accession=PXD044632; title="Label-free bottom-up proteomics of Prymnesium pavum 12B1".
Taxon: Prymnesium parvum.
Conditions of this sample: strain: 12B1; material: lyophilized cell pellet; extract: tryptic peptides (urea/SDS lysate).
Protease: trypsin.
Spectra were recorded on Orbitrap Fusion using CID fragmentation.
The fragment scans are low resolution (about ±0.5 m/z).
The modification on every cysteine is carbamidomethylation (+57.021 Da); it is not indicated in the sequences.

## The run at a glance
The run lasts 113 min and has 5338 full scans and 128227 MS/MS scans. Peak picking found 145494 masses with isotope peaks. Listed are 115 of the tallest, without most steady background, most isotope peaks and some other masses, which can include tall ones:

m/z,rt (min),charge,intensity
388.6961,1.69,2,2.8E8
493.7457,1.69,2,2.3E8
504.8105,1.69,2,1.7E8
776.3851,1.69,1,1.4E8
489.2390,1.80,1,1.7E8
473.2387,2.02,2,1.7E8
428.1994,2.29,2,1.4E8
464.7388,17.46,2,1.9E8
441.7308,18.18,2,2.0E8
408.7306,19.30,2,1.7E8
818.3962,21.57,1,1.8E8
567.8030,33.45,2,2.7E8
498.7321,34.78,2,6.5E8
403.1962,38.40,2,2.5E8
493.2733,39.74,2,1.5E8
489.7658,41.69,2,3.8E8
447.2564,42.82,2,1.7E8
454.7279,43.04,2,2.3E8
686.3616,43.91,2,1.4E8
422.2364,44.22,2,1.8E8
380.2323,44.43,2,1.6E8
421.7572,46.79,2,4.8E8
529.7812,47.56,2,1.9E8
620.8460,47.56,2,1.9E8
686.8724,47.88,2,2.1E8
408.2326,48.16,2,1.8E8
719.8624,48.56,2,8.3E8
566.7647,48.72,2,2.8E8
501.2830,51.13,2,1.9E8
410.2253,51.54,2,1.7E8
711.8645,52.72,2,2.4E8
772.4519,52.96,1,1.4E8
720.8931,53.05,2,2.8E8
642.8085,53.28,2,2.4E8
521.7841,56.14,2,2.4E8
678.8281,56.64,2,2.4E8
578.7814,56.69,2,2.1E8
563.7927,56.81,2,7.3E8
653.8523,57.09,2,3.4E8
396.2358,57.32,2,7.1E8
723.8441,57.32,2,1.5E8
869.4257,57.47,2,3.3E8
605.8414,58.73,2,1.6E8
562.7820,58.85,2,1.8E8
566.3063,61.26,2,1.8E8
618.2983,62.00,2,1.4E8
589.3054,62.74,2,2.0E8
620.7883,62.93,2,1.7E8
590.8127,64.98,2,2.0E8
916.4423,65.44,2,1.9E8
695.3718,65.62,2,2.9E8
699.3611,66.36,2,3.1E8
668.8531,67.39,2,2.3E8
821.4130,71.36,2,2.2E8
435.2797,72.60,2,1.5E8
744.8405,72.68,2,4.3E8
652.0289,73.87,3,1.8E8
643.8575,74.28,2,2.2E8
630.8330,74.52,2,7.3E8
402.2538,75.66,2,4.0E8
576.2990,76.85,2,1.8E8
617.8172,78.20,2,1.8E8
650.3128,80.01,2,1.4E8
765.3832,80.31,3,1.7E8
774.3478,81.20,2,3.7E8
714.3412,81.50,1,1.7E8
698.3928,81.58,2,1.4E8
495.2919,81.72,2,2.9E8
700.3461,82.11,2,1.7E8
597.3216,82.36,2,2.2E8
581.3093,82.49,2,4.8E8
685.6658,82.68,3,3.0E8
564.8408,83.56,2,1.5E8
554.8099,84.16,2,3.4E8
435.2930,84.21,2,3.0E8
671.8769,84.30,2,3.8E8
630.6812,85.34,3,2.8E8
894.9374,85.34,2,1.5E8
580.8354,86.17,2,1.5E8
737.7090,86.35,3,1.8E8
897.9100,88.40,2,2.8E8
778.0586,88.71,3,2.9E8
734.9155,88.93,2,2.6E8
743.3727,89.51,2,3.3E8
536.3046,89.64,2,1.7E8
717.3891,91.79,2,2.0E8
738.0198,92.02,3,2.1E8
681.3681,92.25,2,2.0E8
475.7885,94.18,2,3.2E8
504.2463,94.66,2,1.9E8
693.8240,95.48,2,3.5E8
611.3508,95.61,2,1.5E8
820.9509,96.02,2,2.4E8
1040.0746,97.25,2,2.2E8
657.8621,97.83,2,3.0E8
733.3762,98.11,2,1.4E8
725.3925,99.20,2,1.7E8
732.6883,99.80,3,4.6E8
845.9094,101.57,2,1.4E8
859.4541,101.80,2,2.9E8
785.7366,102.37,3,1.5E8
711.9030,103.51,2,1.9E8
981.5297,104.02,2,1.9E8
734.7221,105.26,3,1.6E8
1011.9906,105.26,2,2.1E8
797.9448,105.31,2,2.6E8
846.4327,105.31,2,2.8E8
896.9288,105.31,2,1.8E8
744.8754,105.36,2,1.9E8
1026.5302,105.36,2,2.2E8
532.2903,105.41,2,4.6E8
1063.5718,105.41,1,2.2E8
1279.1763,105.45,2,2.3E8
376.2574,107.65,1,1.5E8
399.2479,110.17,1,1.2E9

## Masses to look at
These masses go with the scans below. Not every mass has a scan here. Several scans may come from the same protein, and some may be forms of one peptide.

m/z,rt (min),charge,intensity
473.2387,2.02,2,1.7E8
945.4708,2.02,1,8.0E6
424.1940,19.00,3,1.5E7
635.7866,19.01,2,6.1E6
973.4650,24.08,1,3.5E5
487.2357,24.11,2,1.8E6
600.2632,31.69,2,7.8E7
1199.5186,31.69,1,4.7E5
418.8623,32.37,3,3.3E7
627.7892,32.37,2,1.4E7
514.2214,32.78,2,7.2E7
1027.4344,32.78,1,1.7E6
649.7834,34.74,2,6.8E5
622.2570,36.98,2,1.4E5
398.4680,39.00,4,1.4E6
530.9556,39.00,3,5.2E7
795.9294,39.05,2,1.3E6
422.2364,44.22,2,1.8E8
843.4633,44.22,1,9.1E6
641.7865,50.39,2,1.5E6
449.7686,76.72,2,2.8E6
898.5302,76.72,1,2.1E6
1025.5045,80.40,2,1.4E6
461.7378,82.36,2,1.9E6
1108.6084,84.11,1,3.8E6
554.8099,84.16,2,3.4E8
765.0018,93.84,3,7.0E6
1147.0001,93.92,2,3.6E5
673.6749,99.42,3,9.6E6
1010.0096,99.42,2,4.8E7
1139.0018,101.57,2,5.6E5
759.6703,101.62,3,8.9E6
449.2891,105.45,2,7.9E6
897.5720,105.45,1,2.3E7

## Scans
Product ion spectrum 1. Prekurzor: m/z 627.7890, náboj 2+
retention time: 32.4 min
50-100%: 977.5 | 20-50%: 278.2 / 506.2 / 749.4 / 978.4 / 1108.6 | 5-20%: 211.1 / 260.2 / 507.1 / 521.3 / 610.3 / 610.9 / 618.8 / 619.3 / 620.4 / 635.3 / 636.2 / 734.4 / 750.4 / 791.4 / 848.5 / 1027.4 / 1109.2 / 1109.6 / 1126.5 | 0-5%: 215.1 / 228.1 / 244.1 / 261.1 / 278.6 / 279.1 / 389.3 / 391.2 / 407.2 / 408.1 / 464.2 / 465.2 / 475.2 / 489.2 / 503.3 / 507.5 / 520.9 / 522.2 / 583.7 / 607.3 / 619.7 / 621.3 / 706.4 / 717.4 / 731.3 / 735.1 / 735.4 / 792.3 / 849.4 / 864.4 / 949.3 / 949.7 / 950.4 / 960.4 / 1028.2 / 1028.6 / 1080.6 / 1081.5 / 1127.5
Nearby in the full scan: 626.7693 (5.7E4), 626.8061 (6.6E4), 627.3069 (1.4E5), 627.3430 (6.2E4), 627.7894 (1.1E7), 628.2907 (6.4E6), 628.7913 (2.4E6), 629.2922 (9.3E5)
Proposed sequence: ARYDEVGGEMK (almost certain)
Protein: Tr-type G domain-containing protein (AB1Y20_019518, A0AB34JRC3)
Fragment ions: b_2-NH3 (211.1) | b_2 (228.1) | y_2-H2O (260.2) | y_2 (278.2) | y_3-H2O (389.3) | b_3 (391.2) | y_3 (407.2) | y_4 (464.2) | y_4 isotope (465.2) | b_4-NH3 (489.2) | b_4 (506.2) | b_4 isotope (507.1) | y_5 (521.3) | y_5 isotope (522.2) | a_5 (607.3) | precursor-H2O++ (618.8) | y_6 (620.4) | y_6 isotope (621.3) | b_5 (635.3) | b_5 isotope (636.2) | a_6 (706.4) | b_6-NH3 (717.4) | y_7-H2O (731.3) | b_6 (734.4) | y_7 (749.4) | y_7 isotope (750.4) | b_7 (791.4) | b_7 isotope (792.3) | b_8 (848.5) | b_8 isotope (849.4) | y_8 (864.4) | b_9-NH3 (960.4) | b_9 (977.5) | b_9 isotope (978.4) | y_9 (1027.4) | a_10 (1080.6) | b_10 (1108.6)

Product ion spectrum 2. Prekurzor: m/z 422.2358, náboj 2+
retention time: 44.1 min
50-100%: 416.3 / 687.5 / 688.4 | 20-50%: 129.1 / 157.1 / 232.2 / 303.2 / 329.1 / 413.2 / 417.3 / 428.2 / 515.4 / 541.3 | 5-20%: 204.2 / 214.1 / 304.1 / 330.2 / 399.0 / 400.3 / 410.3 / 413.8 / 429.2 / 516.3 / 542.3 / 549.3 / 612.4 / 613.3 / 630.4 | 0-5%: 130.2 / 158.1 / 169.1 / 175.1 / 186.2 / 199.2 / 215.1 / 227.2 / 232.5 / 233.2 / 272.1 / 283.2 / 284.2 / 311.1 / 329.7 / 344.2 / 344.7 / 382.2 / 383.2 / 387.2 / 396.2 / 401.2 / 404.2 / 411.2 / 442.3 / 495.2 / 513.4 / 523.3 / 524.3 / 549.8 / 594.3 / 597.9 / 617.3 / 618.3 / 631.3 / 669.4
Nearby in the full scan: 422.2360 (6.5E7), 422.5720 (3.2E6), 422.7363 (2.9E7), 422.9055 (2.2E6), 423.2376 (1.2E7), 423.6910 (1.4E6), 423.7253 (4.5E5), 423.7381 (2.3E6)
Proposed sequence: GVGDVIAGR (almost certain)
Protein: Tr-type G domain-containing protein (AB1Y20_019518, A0AB34JRC3)
Fragment ions: a_2 (129.1) | b_2 (157.1) | a_3 (186.2) | b_3 (214.1) | y_2 (232.2) | y_3 (303.2) | b_4-H2O (311.1) | b_4 (329.1) | y_7++ (344.2) | a_5 (400.3) | b_5-H2O (410.3) | b_5-H2O isotope (411.2) | precursor-H2O++ (413.2) | y_4 (416.3) | y_4 isotope (417.3) | b_5 (428.2) | y_5 (515.4) | y_5 isotope (516.3) | b_6-H2O (523.3) | b_6-H2O isotope (524.3) | b_6 (541.3) | b_6 isotope (542.3) | b_7 (612.4) | y_6 (630.4) | y_6 isotope (631.3) | y_7 (687.5) | y_7 isotope (688.4)

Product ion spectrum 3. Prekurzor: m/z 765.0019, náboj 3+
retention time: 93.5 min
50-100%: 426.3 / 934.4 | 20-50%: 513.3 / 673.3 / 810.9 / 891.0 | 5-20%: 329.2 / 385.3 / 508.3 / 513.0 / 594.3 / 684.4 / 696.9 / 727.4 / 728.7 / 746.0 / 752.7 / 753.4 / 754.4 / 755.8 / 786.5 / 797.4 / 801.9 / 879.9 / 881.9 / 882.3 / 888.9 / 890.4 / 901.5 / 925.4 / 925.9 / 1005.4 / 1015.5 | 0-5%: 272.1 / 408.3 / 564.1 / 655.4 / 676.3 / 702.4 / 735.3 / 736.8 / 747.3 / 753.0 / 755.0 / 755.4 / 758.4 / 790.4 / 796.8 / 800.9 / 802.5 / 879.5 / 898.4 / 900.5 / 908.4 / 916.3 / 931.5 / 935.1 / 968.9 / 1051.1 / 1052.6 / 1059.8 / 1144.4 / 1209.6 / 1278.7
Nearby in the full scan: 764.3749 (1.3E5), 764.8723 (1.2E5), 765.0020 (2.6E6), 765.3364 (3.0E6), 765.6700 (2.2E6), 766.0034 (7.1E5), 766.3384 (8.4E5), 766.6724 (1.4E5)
Proposed sequence: M[Oxidation]HIDTLYDCLNDLCSPPGR (almost certain)
Protein: Tr-type G domain-containing protein (AB1Y20_019518, A0AB34JRC3)
Fragment ions: y_3 (329.2) | y_4-H2O (408.3) | y_4 (426.3) | y_9++ (508.3) | y_5 (513.3) | y_6-H2O (655.4) | y_6 (673.3) | b_11++ (696.9) | y_12++ (702.4) | b_6 (727.4) | b_12++ (754.4) | y_7 (786.5) | b_13++ (810.9) | b_7 (890.4) | y_15++ or b_14++ (891.0) | y_8 (901.5) | b_15-H2O++ (925.4) | b_15++ (934.4) | b_8 (1005.4) | y_9 (1015.5) | b_10 (1278.7)

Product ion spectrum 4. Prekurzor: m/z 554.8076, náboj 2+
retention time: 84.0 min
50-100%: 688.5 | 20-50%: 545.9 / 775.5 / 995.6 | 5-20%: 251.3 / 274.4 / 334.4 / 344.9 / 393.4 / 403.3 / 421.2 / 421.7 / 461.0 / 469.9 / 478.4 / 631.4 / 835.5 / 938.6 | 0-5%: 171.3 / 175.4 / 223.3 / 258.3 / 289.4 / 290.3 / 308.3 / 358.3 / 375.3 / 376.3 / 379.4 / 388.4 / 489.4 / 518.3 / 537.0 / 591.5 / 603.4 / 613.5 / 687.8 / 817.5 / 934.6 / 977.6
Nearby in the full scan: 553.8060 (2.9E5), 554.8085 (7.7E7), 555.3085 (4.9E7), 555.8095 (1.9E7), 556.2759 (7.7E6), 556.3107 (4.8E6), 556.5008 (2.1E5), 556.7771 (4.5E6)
Proposed sequence: IGYSPIGFVR (almost certain)
Protein: Tr-type G domain-containing protein (AB1Y20_019518, A0AB34JRC3)
Fragment ions: b_2 (171.3) | y_2 (274.4) | b_3 (334.4) | y_6++ (344.9) | y_7++ (388.4) | a_4 (393.4) | b_4-H2O or y_3-H2O (403.3) | b_4 or y_3 (421.2) | y_8-H2O++ (461.0) | y_8++ (469.9) | y_4 (478.4) | y_9-H2O++ (489.4) | b_5 (518.3) | precursor-H2O++ (545.9) | y_5 (591.5) | b_6-H2O (613.5) | b_6 (631.4) | y_6 (688.5) | y_7 (775.5) | b_8-H2O (817.5) | b_8 (835.5) | b_9 (934.6) | y_8 (938.6) | y_9-H2O (977.6) | y_9 (995.6)

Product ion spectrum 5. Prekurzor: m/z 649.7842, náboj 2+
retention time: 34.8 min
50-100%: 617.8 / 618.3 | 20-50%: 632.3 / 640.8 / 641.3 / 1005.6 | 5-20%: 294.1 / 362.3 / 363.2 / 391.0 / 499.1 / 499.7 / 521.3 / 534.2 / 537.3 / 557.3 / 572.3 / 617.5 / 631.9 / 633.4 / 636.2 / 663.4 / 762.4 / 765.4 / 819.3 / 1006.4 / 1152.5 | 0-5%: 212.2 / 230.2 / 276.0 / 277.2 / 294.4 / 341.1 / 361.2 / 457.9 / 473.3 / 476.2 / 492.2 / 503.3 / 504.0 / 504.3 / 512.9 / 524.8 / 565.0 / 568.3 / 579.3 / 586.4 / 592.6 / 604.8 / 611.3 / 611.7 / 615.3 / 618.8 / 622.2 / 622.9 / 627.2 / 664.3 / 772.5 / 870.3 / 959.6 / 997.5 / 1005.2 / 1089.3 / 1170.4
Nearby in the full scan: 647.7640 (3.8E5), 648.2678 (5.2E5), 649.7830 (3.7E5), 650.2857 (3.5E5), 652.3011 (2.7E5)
Proposed sequence: [Formyl]-ARYDEVGGEM[Oxidation]K (about even)
Protein: Tr-type G domain-containing protein (AB1Y20_019518, A0AB34JRC3), if the peptide is right
Fragment ions: y_2-NH3 (277.2) | y_2 (294.1) | b_4 (534.2) | y_5 (537.3) | y_6 (636.2) | precursor-H2O++ (640.8) | b_5 (663.4) | b_5 isotope (664.3) | b_6 (762.4) | y_7 (765.4) | b_7 (819.3) | b_9 (1005.6) | b_9 isotope (1006.4) | b_10 (1152.5)

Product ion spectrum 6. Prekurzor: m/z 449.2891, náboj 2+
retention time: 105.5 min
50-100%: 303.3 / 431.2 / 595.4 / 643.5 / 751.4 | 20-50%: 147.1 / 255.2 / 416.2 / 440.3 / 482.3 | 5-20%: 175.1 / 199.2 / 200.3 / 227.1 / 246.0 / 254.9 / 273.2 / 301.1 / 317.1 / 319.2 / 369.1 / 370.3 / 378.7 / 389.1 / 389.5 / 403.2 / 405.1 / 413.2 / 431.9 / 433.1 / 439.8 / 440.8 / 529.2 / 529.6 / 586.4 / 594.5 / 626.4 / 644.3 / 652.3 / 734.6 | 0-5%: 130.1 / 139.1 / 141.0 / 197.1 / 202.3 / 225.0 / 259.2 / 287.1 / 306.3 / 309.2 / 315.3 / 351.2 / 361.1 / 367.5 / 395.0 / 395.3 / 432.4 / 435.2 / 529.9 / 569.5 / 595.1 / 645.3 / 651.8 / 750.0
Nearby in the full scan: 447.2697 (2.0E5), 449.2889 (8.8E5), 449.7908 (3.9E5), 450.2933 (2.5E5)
Proposed sequence: [Formyl]-LINLLGVK (highly likely)
Protein: Tr-type G domain-containing protein (AB1Y20_019518, A0AB34JRC3)
Fragment ions: y_1-NH3 (130.1) | y_1 (147.1) | a_2 (227.1) | b_2 (255.2) | y_3 (303.3) | b_3-H2O (351.2) | b_3 (369.1) | y_7++ (378.7) | y_4 (416.2) | precursor-H2O++ (440.3) | b_4 (482.3) | y_5 (529.2) | b_5 (595.4) | y_6-NH3 (626.4) | y_6 (643.5) | b_6 (652.3) | b_7 (751.4)

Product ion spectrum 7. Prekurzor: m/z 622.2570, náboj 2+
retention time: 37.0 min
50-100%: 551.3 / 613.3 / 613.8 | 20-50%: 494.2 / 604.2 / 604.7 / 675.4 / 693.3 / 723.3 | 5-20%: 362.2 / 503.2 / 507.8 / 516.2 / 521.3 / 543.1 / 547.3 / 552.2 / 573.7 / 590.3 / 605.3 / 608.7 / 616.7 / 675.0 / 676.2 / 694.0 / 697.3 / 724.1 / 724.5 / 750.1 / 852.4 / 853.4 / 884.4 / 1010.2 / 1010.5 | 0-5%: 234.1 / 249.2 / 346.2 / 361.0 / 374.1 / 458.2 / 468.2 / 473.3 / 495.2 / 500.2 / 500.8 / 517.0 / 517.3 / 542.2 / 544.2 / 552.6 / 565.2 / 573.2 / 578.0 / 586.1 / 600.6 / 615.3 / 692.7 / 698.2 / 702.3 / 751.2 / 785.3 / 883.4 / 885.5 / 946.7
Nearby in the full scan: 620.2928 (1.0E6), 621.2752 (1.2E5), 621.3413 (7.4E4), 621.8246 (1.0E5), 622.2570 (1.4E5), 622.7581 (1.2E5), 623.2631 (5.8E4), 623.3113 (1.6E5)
Proposed sequence: [Formyl]-M[Oxidation]DTETAGPYSK (highly likely)
Protein: Tr-type G domain-containing protein (AB1Y20_019518, A0AB34JRC3)
Fragment ions: y_2 (234.1) | b_3-H2O (374.1) | y_4 (494.2) | y_4 isotope (495.2) | b_4-H2O (503.2) | b_4 (521.3) | y_5 (551.3) | y_5 isotope (552.2) | b_5-H2O (604.2) | precursor-H2O++ (613.3) | b_6-H2O (675.4) | b_6-H2O isotope (676.2) | b_6 (693.3) | y_7 (723.3) | b_7 (750.1) | b_7 isotope (751.2) | y_8 (852.4) | y_8 isotope (853.4) | b_9 (1010.5)

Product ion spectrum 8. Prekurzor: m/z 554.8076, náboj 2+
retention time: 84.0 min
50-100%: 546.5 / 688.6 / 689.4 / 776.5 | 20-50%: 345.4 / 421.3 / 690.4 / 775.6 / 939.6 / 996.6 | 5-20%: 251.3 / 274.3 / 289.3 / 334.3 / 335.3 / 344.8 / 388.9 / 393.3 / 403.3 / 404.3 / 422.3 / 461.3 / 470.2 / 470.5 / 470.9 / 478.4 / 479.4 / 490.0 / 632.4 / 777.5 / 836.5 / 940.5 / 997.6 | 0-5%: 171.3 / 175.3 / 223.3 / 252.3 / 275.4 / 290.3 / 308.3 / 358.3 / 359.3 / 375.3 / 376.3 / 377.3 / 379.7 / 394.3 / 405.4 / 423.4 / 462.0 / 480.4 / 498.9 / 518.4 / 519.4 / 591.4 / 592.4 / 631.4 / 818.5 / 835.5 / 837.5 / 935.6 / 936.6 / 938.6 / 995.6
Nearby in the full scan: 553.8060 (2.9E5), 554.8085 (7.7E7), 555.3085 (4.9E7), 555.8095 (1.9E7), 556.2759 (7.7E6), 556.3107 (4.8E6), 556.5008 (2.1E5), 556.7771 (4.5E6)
Same precursor as scan 4 and at about the same time. Recurring here: scan 4's y_4, y_5, y_6, y_6++, y_7, y_8, y_8++ and y_9.
Proposed sequence: IGYSPIGFVR (almost certain)
Protein: Tr-type G domain-containing protein (AB1Y20_019518, A0AB34JRC3)
Fragment ions: b_2 (171.3) | y_1 (175.3) | y_2 (274.3) | b_3 (334.3) | y_6++ (344.8) | a_4 (393.3) | b_4-H2O or y_3-H2O (403.3) | b_4 or y_3 (421.3) | y_8++ (470.2) | y_4 (478.4) | b_5 (518.4) | y_5 (591.4) | b_6 (631.4) | y_6 (688.6) | y_7 (775.6) | b_8 (835.5) | y_8 (938.6) | y_9 (995.6)

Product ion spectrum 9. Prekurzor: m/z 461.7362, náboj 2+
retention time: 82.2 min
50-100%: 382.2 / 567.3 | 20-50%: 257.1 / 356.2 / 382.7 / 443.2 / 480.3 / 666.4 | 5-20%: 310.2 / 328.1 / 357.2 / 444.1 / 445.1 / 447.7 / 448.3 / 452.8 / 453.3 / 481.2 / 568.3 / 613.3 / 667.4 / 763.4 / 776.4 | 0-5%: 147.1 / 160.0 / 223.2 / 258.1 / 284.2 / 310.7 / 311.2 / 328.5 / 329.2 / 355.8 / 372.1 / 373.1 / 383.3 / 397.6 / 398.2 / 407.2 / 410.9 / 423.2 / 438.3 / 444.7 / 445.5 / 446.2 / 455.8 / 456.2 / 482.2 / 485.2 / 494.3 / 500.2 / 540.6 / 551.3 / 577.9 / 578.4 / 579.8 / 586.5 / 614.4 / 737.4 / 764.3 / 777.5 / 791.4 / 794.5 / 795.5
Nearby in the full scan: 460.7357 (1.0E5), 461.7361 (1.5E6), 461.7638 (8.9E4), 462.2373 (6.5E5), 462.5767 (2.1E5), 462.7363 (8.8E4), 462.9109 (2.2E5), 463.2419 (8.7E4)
Proposed sequence: [Formyl]-MPVSGIYK (highly likely)
Protein: Tr-type G domain-containing protein (AB1Y20_019518, A0AB34JRC3)
Fragment ions: y_1 (147.1) | b_1 (160.0) | b_2 (257.1) | y_2 (310.2) | a_3 (328.1) | b_3 (356.2) | b_3 isotope (357.2) | y_7++ (382.2) | y_3 (423.2) | b_4 (443.2) | b_4 isotope (444.1) | precursor-H2O++ (452.8) | y_4 (480.3) | y_4 isotope (481.2) | b_5 (500.2) | y_5 (567.3) | y_5 isotope (568.3) | b_6 (613.3) | b_6 isotope (614.4) | y_6 (666.4) | y_6 isotope (667.4) | y_7 (763.4) | y_7 isotope (764.3) | b_7 (776.4) | b_7 isotope (777.5)

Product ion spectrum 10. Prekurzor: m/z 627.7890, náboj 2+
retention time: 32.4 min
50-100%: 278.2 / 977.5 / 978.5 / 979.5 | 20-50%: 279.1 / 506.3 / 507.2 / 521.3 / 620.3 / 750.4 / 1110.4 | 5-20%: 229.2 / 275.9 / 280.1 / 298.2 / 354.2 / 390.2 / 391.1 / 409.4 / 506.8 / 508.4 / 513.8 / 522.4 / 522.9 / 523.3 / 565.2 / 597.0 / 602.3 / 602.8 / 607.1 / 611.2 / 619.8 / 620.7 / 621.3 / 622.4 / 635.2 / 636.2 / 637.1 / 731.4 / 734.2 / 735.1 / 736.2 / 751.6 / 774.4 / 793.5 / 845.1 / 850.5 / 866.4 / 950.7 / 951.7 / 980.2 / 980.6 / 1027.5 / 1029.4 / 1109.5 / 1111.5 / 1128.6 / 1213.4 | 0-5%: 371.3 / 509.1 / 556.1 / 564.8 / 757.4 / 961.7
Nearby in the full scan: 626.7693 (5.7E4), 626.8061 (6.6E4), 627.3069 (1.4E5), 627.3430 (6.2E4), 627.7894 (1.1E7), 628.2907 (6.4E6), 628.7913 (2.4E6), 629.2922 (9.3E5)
The same precursor as scan 1 and at about the same time. The peaks in common include that scan's b_4, b_5, b_6, b_9, y_2, y_5, y_6 and y_9.
Proposed sequence: ARYDEVGGEMK (almost certain)
Protein: Tr-type G domain-containing protein (AB1Y20_019518, A0AB34JRC3)
Fragment ions: y_2 (278.2) | y_3-NH3 (390.2) | b_3 (391.1) | b_4 (506.3) | y_5 (521.3) | y_5 isotope (522.4) | y_6-H2O (602.3) | y_6 (620.3) | b_5 (635.2) | b_6 (734.2) | b_6 isotope (735.1) | b_7-NH3 (774.4) | b_9 (977.5) | y_9 (1027.5)

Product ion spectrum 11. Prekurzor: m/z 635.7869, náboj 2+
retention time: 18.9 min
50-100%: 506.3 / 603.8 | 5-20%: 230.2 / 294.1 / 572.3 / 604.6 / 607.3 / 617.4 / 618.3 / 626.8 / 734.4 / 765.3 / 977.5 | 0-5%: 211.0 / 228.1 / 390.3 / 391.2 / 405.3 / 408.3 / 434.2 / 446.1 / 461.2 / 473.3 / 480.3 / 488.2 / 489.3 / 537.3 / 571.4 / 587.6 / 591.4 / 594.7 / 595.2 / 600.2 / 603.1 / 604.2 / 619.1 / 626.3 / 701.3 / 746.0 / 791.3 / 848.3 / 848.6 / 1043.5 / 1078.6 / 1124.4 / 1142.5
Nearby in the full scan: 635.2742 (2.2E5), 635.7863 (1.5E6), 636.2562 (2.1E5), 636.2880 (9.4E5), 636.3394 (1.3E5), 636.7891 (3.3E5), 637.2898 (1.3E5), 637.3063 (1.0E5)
Relative to scan 1, this peptide measures about 16.00 Da heavier. The peaks in common include that scan's b_4, b_6 and b_9. Moved by the same mass: that scan's b_10 to 1124.4, y_2 to 294.1, y_5 to 537.3, y_7 to 765.3.
Proposed sequence: ARYDEVGGEM[Oxidation]K (almost certain)
Protein: Tr-type G domain-containing protein (AB1Y20_019518, A0AB34JRC3)
Fragment ions: y_2 (294.1) | b_4-NH3 (489.3) | b_4 (506.3) | y_5 (537.3) | y_10++ (600.2) | a_5 (607.3) | b_5-H2O (617.4) | precursor-H2O++ (626.8) | b_6 (734.4) | y_7 (765.3) | b_9 (977.5) | b_10 (1124.4)

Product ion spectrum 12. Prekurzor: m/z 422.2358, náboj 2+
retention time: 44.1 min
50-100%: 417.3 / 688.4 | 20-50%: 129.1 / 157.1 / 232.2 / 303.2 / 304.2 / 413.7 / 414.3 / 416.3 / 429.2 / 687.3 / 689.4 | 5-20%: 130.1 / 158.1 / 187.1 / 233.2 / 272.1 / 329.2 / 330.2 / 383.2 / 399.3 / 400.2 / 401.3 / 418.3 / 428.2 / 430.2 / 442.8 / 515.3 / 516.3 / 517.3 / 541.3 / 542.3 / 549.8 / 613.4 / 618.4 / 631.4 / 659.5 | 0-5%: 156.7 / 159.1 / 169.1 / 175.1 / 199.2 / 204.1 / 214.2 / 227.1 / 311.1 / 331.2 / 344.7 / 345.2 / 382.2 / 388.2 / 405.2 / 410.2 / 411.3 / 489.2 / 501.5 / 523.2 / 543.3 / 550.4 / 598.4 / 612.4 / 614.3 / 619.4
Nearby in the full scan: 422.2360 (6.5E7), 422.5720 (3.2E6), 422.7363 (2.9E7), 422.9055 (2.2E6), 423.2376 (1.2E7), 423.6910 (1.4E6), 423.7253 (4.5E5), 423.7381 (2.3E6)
The same precursor as scan 2 and at about the same time. Shared peaks include that scan's b_4, b_5, b_6, y_2, y_3, y_4, y_5 and y_7.
Proposed sequence: GVGDVIAGR (almost certain)
Protein: Tr-type G domain-containing protein (AB1Y20_019518, A0AB34JRC3)
Fragment ions: a_2 (129.1) | b_2 (157.1) | y_1 (175.1) | y_2 (232.2) | y_3 (303.2) | b_4-H2O (311.1) | b_4 (329.2) | y_4-NH3 (399.3) | b_5-H2O (410.2) | y_4 (416.3) | b_5 (428.2) | y_5 (515.3) | b_6-H2O (523.2) | b_6 (541.3) | y_6-NH3 (613.4) | y_6-NH3 isotope (614.3) | y_7 (687.3)

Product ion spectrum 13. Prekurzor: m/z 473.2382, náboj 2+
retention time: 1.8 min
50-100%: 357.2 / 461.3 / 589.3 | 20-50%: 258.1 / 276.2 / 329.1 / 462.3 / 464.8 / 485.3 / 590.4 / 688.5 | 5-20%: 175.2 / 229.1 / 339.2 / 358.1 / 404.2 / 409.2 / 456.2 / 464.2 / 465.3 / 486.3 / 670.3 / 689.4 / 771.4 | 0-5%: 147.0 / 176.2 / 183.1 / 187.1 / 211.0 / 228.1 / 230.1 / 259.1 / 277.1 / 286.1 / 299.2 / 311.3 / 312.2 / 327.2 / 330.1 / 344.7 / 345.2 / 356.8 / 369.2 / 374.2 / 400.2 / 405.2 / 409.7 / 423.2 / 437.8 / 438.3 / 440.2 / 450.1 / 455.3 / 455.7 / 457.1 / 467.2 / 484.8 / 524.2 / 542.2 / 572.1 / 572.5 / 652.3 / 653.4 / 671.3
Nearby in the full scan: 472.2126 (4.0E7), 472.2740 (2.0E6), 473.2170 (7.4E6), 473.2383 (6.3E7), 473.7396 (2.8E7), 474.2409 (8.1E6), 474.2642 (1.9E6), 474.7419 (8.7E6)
Proposed sequence: AGEVQGQTR (almost certain)
Protein: Tr-type G domain-containing protein (AB1Y20_019518, A0AB34JRC3)
Fragment ions: y_1 (175.2) | b_3 (258.1) | y_2 (276.2) | b_4-H2O (339.2) | b_4 (357.2) | b_4 isotope (358.1) | y_3 (404.2) | y_3 isotope (405.2) | y_7++ (409.2) | y_4 (461.3) | y_4 isotope (462.3) | precursor-H2O++ (464.2) | b_5-H2O (467.2) | b_5 (485.3) | b_5 isotope (486.3) | b_6-H2O (524.2) | y_5 (589.3) | y_5 isotope (590.4) | b_7-H2O (652.3) | b_7 (670.3) | y_6 (688.5) | y_6 isotope (689.4) | b_8 (771.4)

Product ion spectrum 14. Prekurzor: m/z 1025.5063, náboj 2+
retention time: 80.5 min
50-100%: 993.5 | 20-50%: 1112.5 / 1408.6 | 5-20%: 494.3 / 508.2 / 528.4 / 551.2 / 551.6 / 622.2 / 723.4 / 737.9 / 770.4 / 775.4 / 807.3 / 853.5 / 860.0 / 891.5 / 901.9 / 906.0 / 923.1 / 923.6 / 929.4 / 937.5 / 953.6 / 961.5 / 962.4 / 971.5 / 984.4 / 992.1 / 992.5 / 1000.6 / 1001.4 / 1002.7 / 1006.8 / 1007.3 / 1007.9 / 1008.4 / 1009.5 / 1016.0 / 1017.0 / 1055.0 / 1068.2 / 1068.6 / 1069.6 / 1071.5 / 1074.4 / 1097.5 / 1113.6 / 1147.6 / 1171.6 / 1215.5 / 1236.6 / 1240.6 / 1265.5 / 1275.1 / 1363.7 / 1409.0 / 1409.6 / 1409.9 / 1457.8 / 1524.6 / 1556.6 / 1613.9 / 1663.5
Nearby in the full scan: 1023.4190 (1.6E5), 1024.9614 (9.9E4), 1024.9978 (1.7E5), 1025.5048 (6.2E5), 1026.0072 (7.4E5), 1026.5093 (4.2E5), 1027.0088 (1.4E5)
Proposed sequence: [Gln->pyro-Glu]-QLLVGVNKM[Oxidation]DTETAGPYSK (almost certain)
Protein: Tr-type G domain-containing protein (AB1Y20_019518, A0AB34JRC3)
Fragment ions: y_4 or b_5 (494.3) | y_7 (723.4) | y_9 (953.6) | y_10 (1068.6) | b_10 (1097.5) | y_11 (1215.5) | y_13 (1457.8) | y_15 (1613.9)

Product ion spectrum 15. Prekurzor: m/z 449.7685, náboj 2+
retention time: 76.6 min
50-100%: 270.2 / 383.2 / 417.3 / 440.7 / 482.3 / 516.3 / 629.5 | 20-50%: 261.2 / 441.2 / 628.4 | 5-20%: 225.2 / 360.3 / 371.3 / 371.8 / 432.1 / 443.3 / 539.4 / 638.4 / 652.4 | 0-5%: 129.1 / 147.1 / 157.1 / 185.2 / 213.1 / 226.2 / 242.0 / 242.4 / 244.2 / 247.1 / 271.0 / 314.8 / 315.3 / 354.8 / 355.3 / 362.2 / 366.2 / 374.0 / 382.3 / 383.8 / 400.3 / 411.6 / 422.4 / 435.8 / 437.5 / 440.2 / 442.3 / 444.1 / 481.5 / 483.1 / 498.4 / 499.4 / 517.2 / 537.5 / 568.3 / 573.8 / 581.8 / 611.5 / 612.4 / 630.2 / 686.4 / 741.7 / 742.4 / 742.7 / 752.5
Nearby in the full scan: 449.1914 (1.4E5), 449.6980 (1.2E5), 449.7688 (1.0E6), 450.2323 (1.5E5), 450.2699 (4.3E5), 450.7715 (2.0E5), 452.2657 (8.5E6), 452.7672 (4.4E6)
Proposed sequence: [Formyl]-QLLVGVNK (highly likely)
Protein: Tr-type G domain-containing protein (AB1Y20_019518, A0AB34JRC3)
Fragment ions: y_1 (147.1) | b_1 (157.1) | y_2-NH3 (244.2) | y_2 (261.2) | b_2 (270.2) | a_3 (355.3) | y_3 (360.3) | y_7++ (371.8) | b_3 (383.2) | y_4-NH3 (400.3) | y_4 (417.3) | precursor-H2O++ (440.7) | b_4 (482.3) | y_5-NH3 (499.4) | y_5 (516.3) | y_5 isotope (517.2) | b_5 (539.4) | y_6-NH3 (612.4) | y_6 (629.5) | b_6 (638.4)

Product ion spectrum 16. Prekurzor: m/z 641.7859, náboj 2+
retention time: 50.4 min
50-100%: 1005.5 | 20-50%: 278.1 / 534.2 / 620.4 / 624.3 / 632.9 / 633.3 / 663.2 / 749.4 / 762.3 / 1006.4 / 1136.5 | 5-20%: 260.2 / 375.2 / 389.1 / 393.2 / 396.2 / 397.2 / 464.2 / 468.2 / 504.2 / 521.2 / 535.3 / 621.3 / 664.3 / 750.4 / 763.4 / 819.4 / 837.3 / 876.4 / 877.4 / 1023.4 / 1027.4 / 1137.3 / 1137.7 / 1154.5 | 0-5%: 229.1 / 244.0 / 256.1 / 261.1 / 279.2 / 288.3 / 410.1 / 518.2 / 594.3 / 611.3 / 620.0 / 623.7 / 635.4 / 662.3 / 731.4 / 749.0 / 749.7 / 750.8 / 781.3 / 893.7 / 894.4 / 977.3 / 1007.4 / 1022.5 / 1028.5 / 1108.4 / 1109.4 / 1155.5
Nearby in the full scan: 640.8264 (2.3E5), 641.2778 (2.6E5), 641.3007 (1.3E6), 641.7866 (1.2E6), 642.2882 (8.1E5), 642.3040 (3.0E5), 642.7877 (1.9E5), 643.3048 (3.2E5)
Compared with scan 1, the neutral mass is about 27.99 Da heavier. Recurring here: that scan's y_2, y_4, y_5, y_6, y_7 and y_9. Moved by the same mass: scan 1's b_2 to 256.1, b_4 to 534.2, b_5 to 663.2, b_6 to 762.3, b_7 to 819.4.
Proposed sequence: [Formyl]-ARYDEVGGEMK (highly likely)
Protein: Tr-type G domain-containing protein (AB1Y20_019518, A0AB34JRC3)
Fragment ions: b_2 (256.1) | y_2-H2O (260.2) | y_2 (278.1) | y_7++ (375.2) | y_3-H2O (389.1) | y_4 (464.2) | y_5-NH3 (504.2) | y_5 (521.2) | b_4 (534.2) | b_4 isotope (535.3) | y_6 (620.4) | y_6 isotope (621.3) | precursor-H2O++ (632.9) | b_5 (663.2) | b_5 isotope (664.3) | y_7-H2O (731.4) | y_7 (749.4) | b_6 (762.3) | b_6 isotope (763.4) | b_7 (819.4) | b_8 (876.4) | b_8 isotope (877.4) | b_9 (1005.5) | b_9 isotope (1006.4) | y_9 (1027.4) | y_9 isotope (1028.5) | b_10 (1136.5) | b_10 isotope (1137.3)

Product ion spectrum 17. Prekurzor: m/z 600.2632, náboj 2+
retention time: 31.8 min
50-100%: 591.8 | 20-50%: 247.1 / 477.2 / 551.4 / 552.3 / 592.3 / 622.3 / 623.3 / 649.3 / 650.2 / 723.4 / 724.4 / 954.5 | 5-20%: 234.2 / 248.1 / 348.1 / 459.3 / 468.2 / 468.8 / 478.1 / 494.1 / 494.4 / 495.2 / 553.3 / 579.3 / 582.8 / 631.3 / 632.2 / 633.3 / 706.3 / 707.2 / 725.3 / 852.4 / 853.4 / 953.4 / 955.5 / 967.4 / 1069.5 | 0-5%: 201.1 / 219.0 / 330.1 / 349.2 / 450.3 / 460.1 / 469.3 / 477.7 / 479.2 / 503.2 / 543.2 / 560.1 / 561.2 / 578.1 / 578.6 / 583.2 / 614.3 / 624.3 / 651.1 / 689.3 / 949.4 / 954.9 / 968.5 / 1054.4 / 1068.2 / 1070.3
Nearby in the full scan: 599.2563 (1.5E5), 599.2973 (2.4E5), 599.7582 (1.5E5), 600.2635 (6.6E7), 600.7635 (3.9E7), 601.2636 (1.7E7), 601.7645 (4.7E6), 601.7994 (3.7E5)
Relative to scan 7, the neutral mass is about 43.99 Da lighter. Shared peaks include that scan's y_2, y_4, y_5, y_7 and y_8. Shifted by that mass: that scan's b_4 to 477.2, b_6 to 649.3.
Proposed sequence: MDTETAGPYSK (almost certain)
Protein: Tr-type G domain-containing protein (AB1Y20_019518, A0AB34JRC3)
Fragment ions: y_2 (234.2) | b_2 (247.1) | b_3-H2O (330.1) | b_3 (348.1) | b_4-H2O (459.3) | b_4 (477.2) | y_4 (494.4) | y_5 (551.4) | b_5 (578.1) | y_6 (622.3) | b_6-H2O (631.3) | b_6 (649.3) | y_7 (723.4) | y_8 (852.4) | y_9 (953.4)

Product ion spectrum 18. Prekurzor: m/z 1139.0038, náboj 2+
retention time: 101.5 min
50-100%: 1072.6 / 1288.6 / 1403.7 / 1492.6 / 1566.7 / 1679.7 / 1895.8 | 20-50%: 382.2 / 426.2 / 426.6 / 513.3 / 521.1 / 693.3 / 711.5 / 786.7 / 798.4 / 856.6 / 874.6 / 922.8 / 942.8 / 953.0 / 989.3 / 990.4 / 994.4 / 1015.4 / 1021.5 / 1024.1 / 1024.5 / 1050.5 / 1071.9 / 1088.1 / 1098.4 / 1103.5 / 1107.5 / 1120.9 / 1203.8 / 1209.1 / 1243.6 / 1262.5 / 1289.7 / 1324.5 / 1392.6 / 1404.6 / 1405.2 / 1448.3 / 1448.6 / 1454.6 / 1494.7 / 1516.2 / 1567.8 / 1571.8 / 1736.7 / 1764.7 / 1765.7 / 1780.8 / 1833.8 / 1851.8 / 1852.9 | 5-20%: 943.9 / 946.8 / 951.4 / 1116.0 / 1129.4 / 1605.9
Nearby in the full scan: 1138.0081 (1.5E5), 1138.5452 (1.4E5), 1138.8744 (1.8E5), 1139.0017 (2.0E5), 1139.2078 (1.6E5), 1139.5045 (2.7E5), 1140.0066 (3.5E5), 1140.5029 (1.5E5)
Relative to scan 3, the neutral mass is about 15.99 Da lighter. Shared peaks include that scan's y_4, y_5, y_7 and y_9. Moved by the same mass: that scan's b_6 to 711.5, b_7 to 874.6, b_8 to 989.3, b_10 to 1262.5.
Proposed sequence: MHIDTLYDCLNDLCSPPGR (almost certain)
Protein: Tr-type G domain-containing protein (AB1Y20_019518, A0AB34JRC3)
Fragment ions: b_3 (382.2) | y_4 (426.2) | y_5 (513.3) | b_6-H2O (693.3) | b_6 (711.5) | y_7 (786.7) | b_7-H2O (856.6) | b_7 (874.6) | b_8 (989.3) | b_8 isotope (990.4) | y_9 (1015.4) | b_10 (1262.5) | y_11 (1288.6) | y_11 isotope (1289.7) | y_12 (1403.7) | y_12 isotope (1404.6) | y_13 (1566.7) | y_13 isotope (1567.8) | y_14 (1679.7) | a_14 (1736.7) | b_14 (1764.7) | b_14 isotope (1765.7) | y_15 (1780.8) | b_15-H2O (1833.8) | b_15 (1851.8) | b_15 isotope (1852.9) | y_16 (1895.8)

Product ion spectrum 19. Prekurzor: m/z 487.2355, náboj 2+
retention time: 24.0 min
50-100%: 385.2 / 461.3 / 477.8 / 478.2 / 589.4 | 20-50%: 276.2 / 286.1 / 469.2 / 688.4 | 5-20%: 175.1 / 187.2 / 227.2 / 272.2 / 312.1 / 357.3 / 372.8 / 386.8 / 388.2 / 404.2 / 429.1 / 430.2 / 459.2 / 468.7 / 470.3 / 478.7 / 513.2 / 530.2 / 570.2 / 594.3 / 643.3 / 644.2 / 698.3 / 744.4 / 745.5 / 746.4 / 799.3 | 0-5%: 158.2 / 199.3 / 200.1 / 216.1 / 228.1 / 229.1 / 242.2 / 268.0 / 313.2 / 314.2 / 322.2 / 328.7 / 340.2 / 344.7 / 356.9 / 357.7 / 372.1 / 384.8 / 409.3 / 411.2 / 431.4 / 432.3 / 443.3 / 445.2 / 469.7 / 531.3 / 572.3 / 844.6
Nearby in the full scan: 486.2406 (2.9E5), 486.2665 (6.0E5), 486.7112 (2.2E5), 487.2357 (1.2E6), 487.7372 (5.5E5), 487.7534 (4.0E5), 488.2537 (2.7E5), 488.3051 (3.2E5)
Against scan 13, this peptide measures about 27.99 Da heavier. Shared peaks include that scan's y_1, y_2, y_3, y_4, y_5, y_6 and y_7++. Shifted by that mass: that scan's b_3 to 286.1, b_4 to 385.2, b_5 to 513.2, b_7 to 698.3, b_8 to 799.3.
Proposed sequence: [Formyl]-AGEVQGQTR (highly likely)
Protein: Tr-type G domain-containing protein (AB1Y20_019518, A0AB34JRC3)
Fragment ions: y_1 (175.1) | b_3-H2O (268.0) | y_2 (276.2) | b_3 (286.1) | y_6++ (344.7) | b_4 (385.2) | y_3 (404.2) | y_7++ (409.3) | y_4-H2O (443.3) | y_4 (461.3) | precursor-H2O++ (478.2) | b_5 (513.2) | b_6 (570.2) | y_5-NH3 (572.3) | y_5 (589.4) | y_6 (688.4) | b_7 (698.3) | b_8 (799.3)

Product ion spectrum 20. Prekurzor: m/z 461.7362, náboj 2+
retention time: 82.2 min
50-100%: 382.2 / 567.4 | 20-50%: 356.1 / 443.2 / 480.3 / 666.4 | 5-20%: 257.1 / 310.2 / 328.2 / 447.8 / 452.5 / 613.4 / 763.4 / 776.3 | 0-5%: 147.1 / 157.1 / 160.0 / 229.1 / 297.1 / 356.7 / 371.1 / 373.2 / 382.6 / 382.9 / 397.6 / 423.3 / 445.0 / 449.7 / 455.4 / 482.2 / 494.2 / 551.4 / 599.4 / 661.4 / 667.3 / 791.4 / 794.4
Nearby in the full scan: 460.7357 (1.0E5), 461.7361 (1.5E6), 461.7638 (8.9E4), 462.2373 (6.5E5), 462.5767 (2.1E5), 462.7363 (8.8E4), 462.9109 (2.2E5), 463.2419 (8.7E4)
The same precursor as scan 9 and at about the same time. The peaks in common include that scan's y_1, y_2, y_3, y_4, y_5, y_6, y_7 and y_7++.
Proposed sequence: [Formyl]-MPVSGIYK (highly likely)
Protein: Tr-type G domain-containing protein (AB1Y20_019518, A0AB34JRC3)
Fragment ions: y_1 (147.1) | b_2 (257.1) | y_2 (310.2) | a_3 (328.2) | b_3 (356.1) | y_7++ (382.2) | y_3 (423.3) | b_4 (443.2) | precursor-H2O++ (452.5) | y_4 (480.3) | b_5-H2O (482.2) | y_5 (567.4) | b_6 (613.4) | y_6 (666.4) | y_6 isotope (667.3) | y_7 (763.4) | b_7 (776.3)

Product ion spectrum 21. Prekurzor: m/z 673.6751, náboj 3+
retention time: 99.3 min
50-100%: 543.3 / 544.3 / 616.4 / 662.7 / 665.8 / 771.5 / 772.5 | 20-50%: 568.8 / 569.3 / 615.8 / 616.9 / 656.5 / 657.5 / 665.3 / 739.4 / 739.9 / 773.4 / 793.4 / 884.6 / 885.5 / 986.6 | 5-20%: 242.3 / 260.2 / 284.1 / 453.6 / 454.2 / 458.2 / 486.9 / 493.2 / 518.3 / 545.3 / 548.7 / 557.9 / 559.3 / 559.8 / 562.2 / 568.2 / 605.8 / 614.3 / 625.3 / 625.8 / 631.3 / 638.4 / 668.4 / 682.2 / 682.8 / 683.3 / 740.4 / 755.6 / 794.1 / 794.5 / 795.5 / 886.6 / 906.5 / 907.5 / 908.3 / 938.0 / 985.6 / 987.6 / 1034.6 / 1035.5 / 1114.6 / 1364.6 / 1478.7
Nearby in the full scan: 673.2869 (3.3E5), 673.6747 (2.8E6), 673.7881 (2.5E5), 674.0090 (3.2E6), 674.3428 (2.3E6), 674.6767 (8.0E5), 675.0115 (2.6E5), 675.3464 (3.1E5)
Proposed sequence: CGQFTAQIQTLDIPGEIK (almost certain)
Protein: Tr-type G domain-containing protein (AB1Y20_019518, A0AB34JRC3)
Fragment ions: y_2-H2O (242.3) | y_2 (260.2) | b_4 (493.2) | y_5 (543.3) | b_10-H2O++ (559.3) | b_10++ (568.2) | y_11++ (614.3) | b_11-H2O++ (615.8) | y_6-H2O (638.4) | y_6 (656.5) | b_6 (665.3) | b_12++ (682.2) | y_7 (771.5) | b_7 (793.4) | y_8 (884.6) | b_8 (906.5) | y_9 (985.6) | b_9 (1034.6)

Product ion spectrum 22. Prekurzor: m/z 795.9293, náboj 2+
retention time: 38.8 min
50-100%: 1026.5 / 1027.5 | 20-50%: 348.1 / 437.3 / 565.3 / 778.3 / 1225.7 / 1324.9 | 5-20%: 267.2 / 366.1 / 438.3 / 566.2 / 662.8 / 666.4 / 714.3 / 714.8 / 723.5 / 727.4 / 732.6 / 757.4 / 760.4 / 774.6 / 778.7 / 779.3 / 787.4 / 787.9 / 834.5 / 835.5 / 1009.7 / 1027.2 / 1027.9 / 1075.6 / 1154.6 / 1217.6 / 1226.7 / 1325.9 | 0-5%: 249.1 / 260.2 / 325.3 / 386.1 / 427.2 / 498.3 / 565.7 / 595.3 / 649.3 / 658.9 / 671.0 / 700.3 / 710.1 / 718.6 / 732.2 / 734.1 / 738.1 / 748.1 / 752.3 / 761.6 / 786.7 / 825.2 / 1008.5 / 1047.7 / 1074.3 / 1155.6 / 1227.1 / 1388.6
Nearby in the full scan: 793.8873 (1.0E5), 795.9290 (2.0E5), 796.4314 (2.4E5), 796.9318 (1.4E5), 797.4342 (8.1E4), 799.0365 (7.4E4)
Proposed sequence: HEVAKPGDNVGLNIK (almost certain)
Protein: Tr-type G domain-containing protein (AB1Y20_019518, A0AB34JRC3)
Fragment ions: b_2-H2O (249.1) | y_2 (260.2) | b_2 (267.2) | b_3-H2O (348.1) | b_3 (366.1) | b_4 (437.3) | b_5 (565.3) | y_13++ (662.8) | b_13++ (666.4) | y_14++ (727.4) | y_7 (757.4) | b_8 (834.5) | y_10-H2O (1008.5) | y_10 (1026.5) | b_10 (1047.7) | y_11 (1154.6) | y_11 isotope (1155.6) | b_12 (1217.6) | y_12 (1225.7) | y_12 isotope (1226.7) | y_13 (1324.9) | y_13 isotope (1325.9)

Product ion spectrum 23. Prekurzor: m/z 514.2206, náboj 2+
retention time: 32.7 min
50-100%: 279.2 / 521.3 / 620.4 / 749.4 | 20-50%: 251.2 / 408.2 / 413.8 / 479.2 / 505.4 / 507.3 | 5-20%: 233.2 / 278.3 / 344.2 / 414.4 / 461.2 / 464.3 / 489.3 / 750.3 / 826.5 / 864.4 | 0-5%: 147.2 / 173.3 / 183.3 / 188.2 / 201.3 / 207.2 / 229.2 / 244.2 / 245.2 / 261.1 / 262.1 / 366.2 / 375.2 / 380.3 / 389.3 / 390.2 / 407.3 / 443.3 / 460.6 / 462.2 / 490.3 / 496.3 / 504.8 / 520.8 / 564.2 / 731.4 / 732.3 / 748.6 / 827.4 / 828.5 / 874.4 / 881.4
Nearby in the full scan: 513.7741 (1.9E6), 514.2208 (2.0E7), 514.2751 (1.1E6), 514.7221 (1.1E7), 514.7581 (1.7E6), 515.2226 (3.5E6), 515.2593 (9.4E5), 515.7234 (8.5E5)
Relative to scan 1, this peptide measures about 227.14 Da lighter. Recurring here: scan 1's y_2, y_3, y_4, y_5, y_6, y_7 and y_8. Shifted by that mass: that scan's b_4 to 279.2 (b_2 here), b_5 to 408.2 (b_3 here), b_6 to 507.3 (b_4 here), b_7 to 564.2 (b_5 here), b_10 to 881.4 (b_8 here).
Proposed sequence: YDEVGGEMK (almost certain)
Protein: Tr-type G domain-containing protein (AB1Y20_019518, A0AB34JRC3)
Fragment ions: y_1 (147.2) | a_2 (251.2) | y_2 (278.3) | b_2 (279.2) | a_3 (380.3) | y_3 (407.3) | b_3 (408.2) | y_4 (464.3) | a_4 (479.2) | b_4-H2O (489.3) | b_4-H2O isotope (490.3) | precursor-H2O++ (505.4) | b_4 (507.3) | y_5 (521.3) | b_5 (564.2) | y_6 (620.4) | y_7-H2O (731.4) | y_7 (749.4) | y_8 (864.4) | b_8 (881.4)

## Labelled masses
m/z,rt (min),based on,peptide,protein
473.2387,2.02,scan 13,AGEVQGQTR,Tr-type G domain-containing protein (A0AB34JRC3)
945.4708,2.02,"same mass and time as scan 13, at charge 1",AGEVQGQTR,Tr-type G domain-containing protein (A0AB34JRC3)
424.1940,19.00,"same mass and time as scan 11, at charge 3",ARYDEVGGEM[Oxidation]K,Tr-type G domain-containing protein (A0AB34JRC3)
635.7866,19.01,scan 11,ARYDEVGGEM[Oxidation]K,Tr-type G domain-containing protein (A0AB34JRC3)
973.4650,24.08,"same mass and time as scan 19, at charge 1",[Formyl]-AGEVQGQTR,Tr-type G domain-containing protein (A0AB34JRC3)
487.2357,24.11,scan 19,[Formyl]-AGEVQGQTR,Tr-type G domain-containing protein (A0AB34JRC3)
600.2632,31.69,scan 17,MDTETAGPYSK,Tr-type G domain-containing protein (A0AB34JRC3)
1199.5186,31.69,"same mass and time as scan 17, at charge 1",MDTETAGPYSK,Tr-type G domain-containing protein (A0AB34JRC3)
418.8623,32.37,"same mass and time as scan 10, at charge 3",ARYDEVGGEMK,Tr-type G domain-containing protein (A0AB34JRC3)
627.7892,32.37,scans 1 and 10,ARYDEVGGEMK,Tr-type G domain-containing protein (A0AB34JRC3)
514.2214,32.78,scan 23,YDEVGGEMK,Tr-type G domain-containing protein (A0AB34JRC3)
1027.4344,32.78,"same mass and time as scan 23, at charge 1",YDEVGGEMK,Tr-type G domain-containing protein (A0AB34JRC3)
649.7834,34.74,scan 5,[Formyl]-ARYDEVGGEM[Oxidation]K (only a guess),"Tr-type G domain-containing protein (A0AB34JRC3), if the peptide is right"
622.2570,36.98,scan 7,[Formyl]-M[Oxidation]DTETAGPYSK,Tr-type G domain-containing protein (A0AB34JRC3)
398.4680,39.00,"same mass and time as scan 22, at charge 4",HEVAKPGDNVGLNIK,Tr-type G domain-containing protein (A0AB34JRC3)
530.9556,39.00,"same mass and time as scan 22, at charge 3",HEVAKPGDNVGLNIK,Tr-type G domain-containing protein (A0AB34JRC3)
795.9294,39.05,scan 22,HEVAKPGDNVGLNIK,Tr-type G domain-containing protein (A0AB34JRC3)
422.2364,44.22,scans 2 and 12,GVGDVIAGR,Tr-type G domain-containing protein (A0AB34JRC3)
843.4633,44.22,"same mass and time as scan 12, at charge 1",GVGDVIAGR,Tr-type G domain-containing protein (A0AB34JRC3)
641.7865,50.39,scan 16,[Formyl]-ARYDEVGGEMK,Tr-type G domain-containing protein (A0AB34JRC3)
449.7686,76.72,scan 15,[Formyl]-QLLVGVNK,Tr-type G domain-containing protein (A0AB34JRC3)
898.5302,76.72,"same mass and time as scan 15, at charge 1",[Formyl]-QLLVGVNK,Tr-type G domain-containing protein (A0AB34JRC3)
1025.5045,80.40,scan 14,[Gln->pyro-Glu]-QLLVGVNKM[Oxidation]DTETAGPYSK,Tr-type G domain-containing protein (A0AB34JRC3)
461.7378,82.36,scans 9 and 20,[Formyl]-MPVSGIYK,Tr-type G domain-containing protein (A0AB34JRC3)
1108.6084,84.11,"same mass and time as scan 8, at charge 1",IGYSPIGFVR,Tr-type G domain-containing protein (A0AB34JRC3)
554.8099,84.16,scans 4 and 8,IGYSPIGFVR,Tr-type G domain-containing protein (A0AB34JRC3)
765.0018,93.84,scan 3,M[Oxidation]HIDTLYDCLNDLCSPPGR,Tr-type G domain-containing protein (A0AB34JRC3)
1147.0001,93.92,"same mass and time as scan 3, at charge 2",M[Oxidation]HIDTLYDCLNDLCSPPGR,Tr-type G domain-containing protein (A0AB34JRC3)
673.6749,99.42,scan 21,CGQFTAQIQTLDIPGEIK,Tr-type G domain-containing protein (A0AB34JRC3)
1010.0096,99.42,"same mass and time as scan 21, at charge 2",CGQFTAQIQTLDIPGEIK,Tr-type G domain-containing protein (A0AB34JRC3)
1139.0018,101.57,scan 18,MHIDTLYDCLNDLCSPPGR,Tr-type G domain-containing protein (A0AB34JRC3)
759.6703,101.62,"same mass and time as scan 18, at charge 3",MHIDTLYDCLNDLCSPPGR,Tr-type G domain-containing protein (A0AB34JRC3)
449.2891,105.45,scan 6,[Formyl]-LINLLGVK,Tr-type G domain-containing protein (A0AB34JRC3)
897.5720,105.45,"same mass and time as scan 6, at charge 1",[Formyl]-LINLLGVK,Tr-type G domain-containing protein (A0AB34JRC3)

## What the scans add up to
- Scans 1, 2, 3, 4, 6, 7, 8, 9, 10, 11, 12, 13, 14, 15, 16, 17, 18, 19, 20, 21, 22 and 23: 13 peptides of Tr-type G domain-containing protein (AB1Y20_019518, A0AB34JRC3). These scans cover residues 135-143, 148-185, 237-255, 263-270, 273-281, 319-333 and 358-385 of its 478 residues. Scan 5 may belong here too.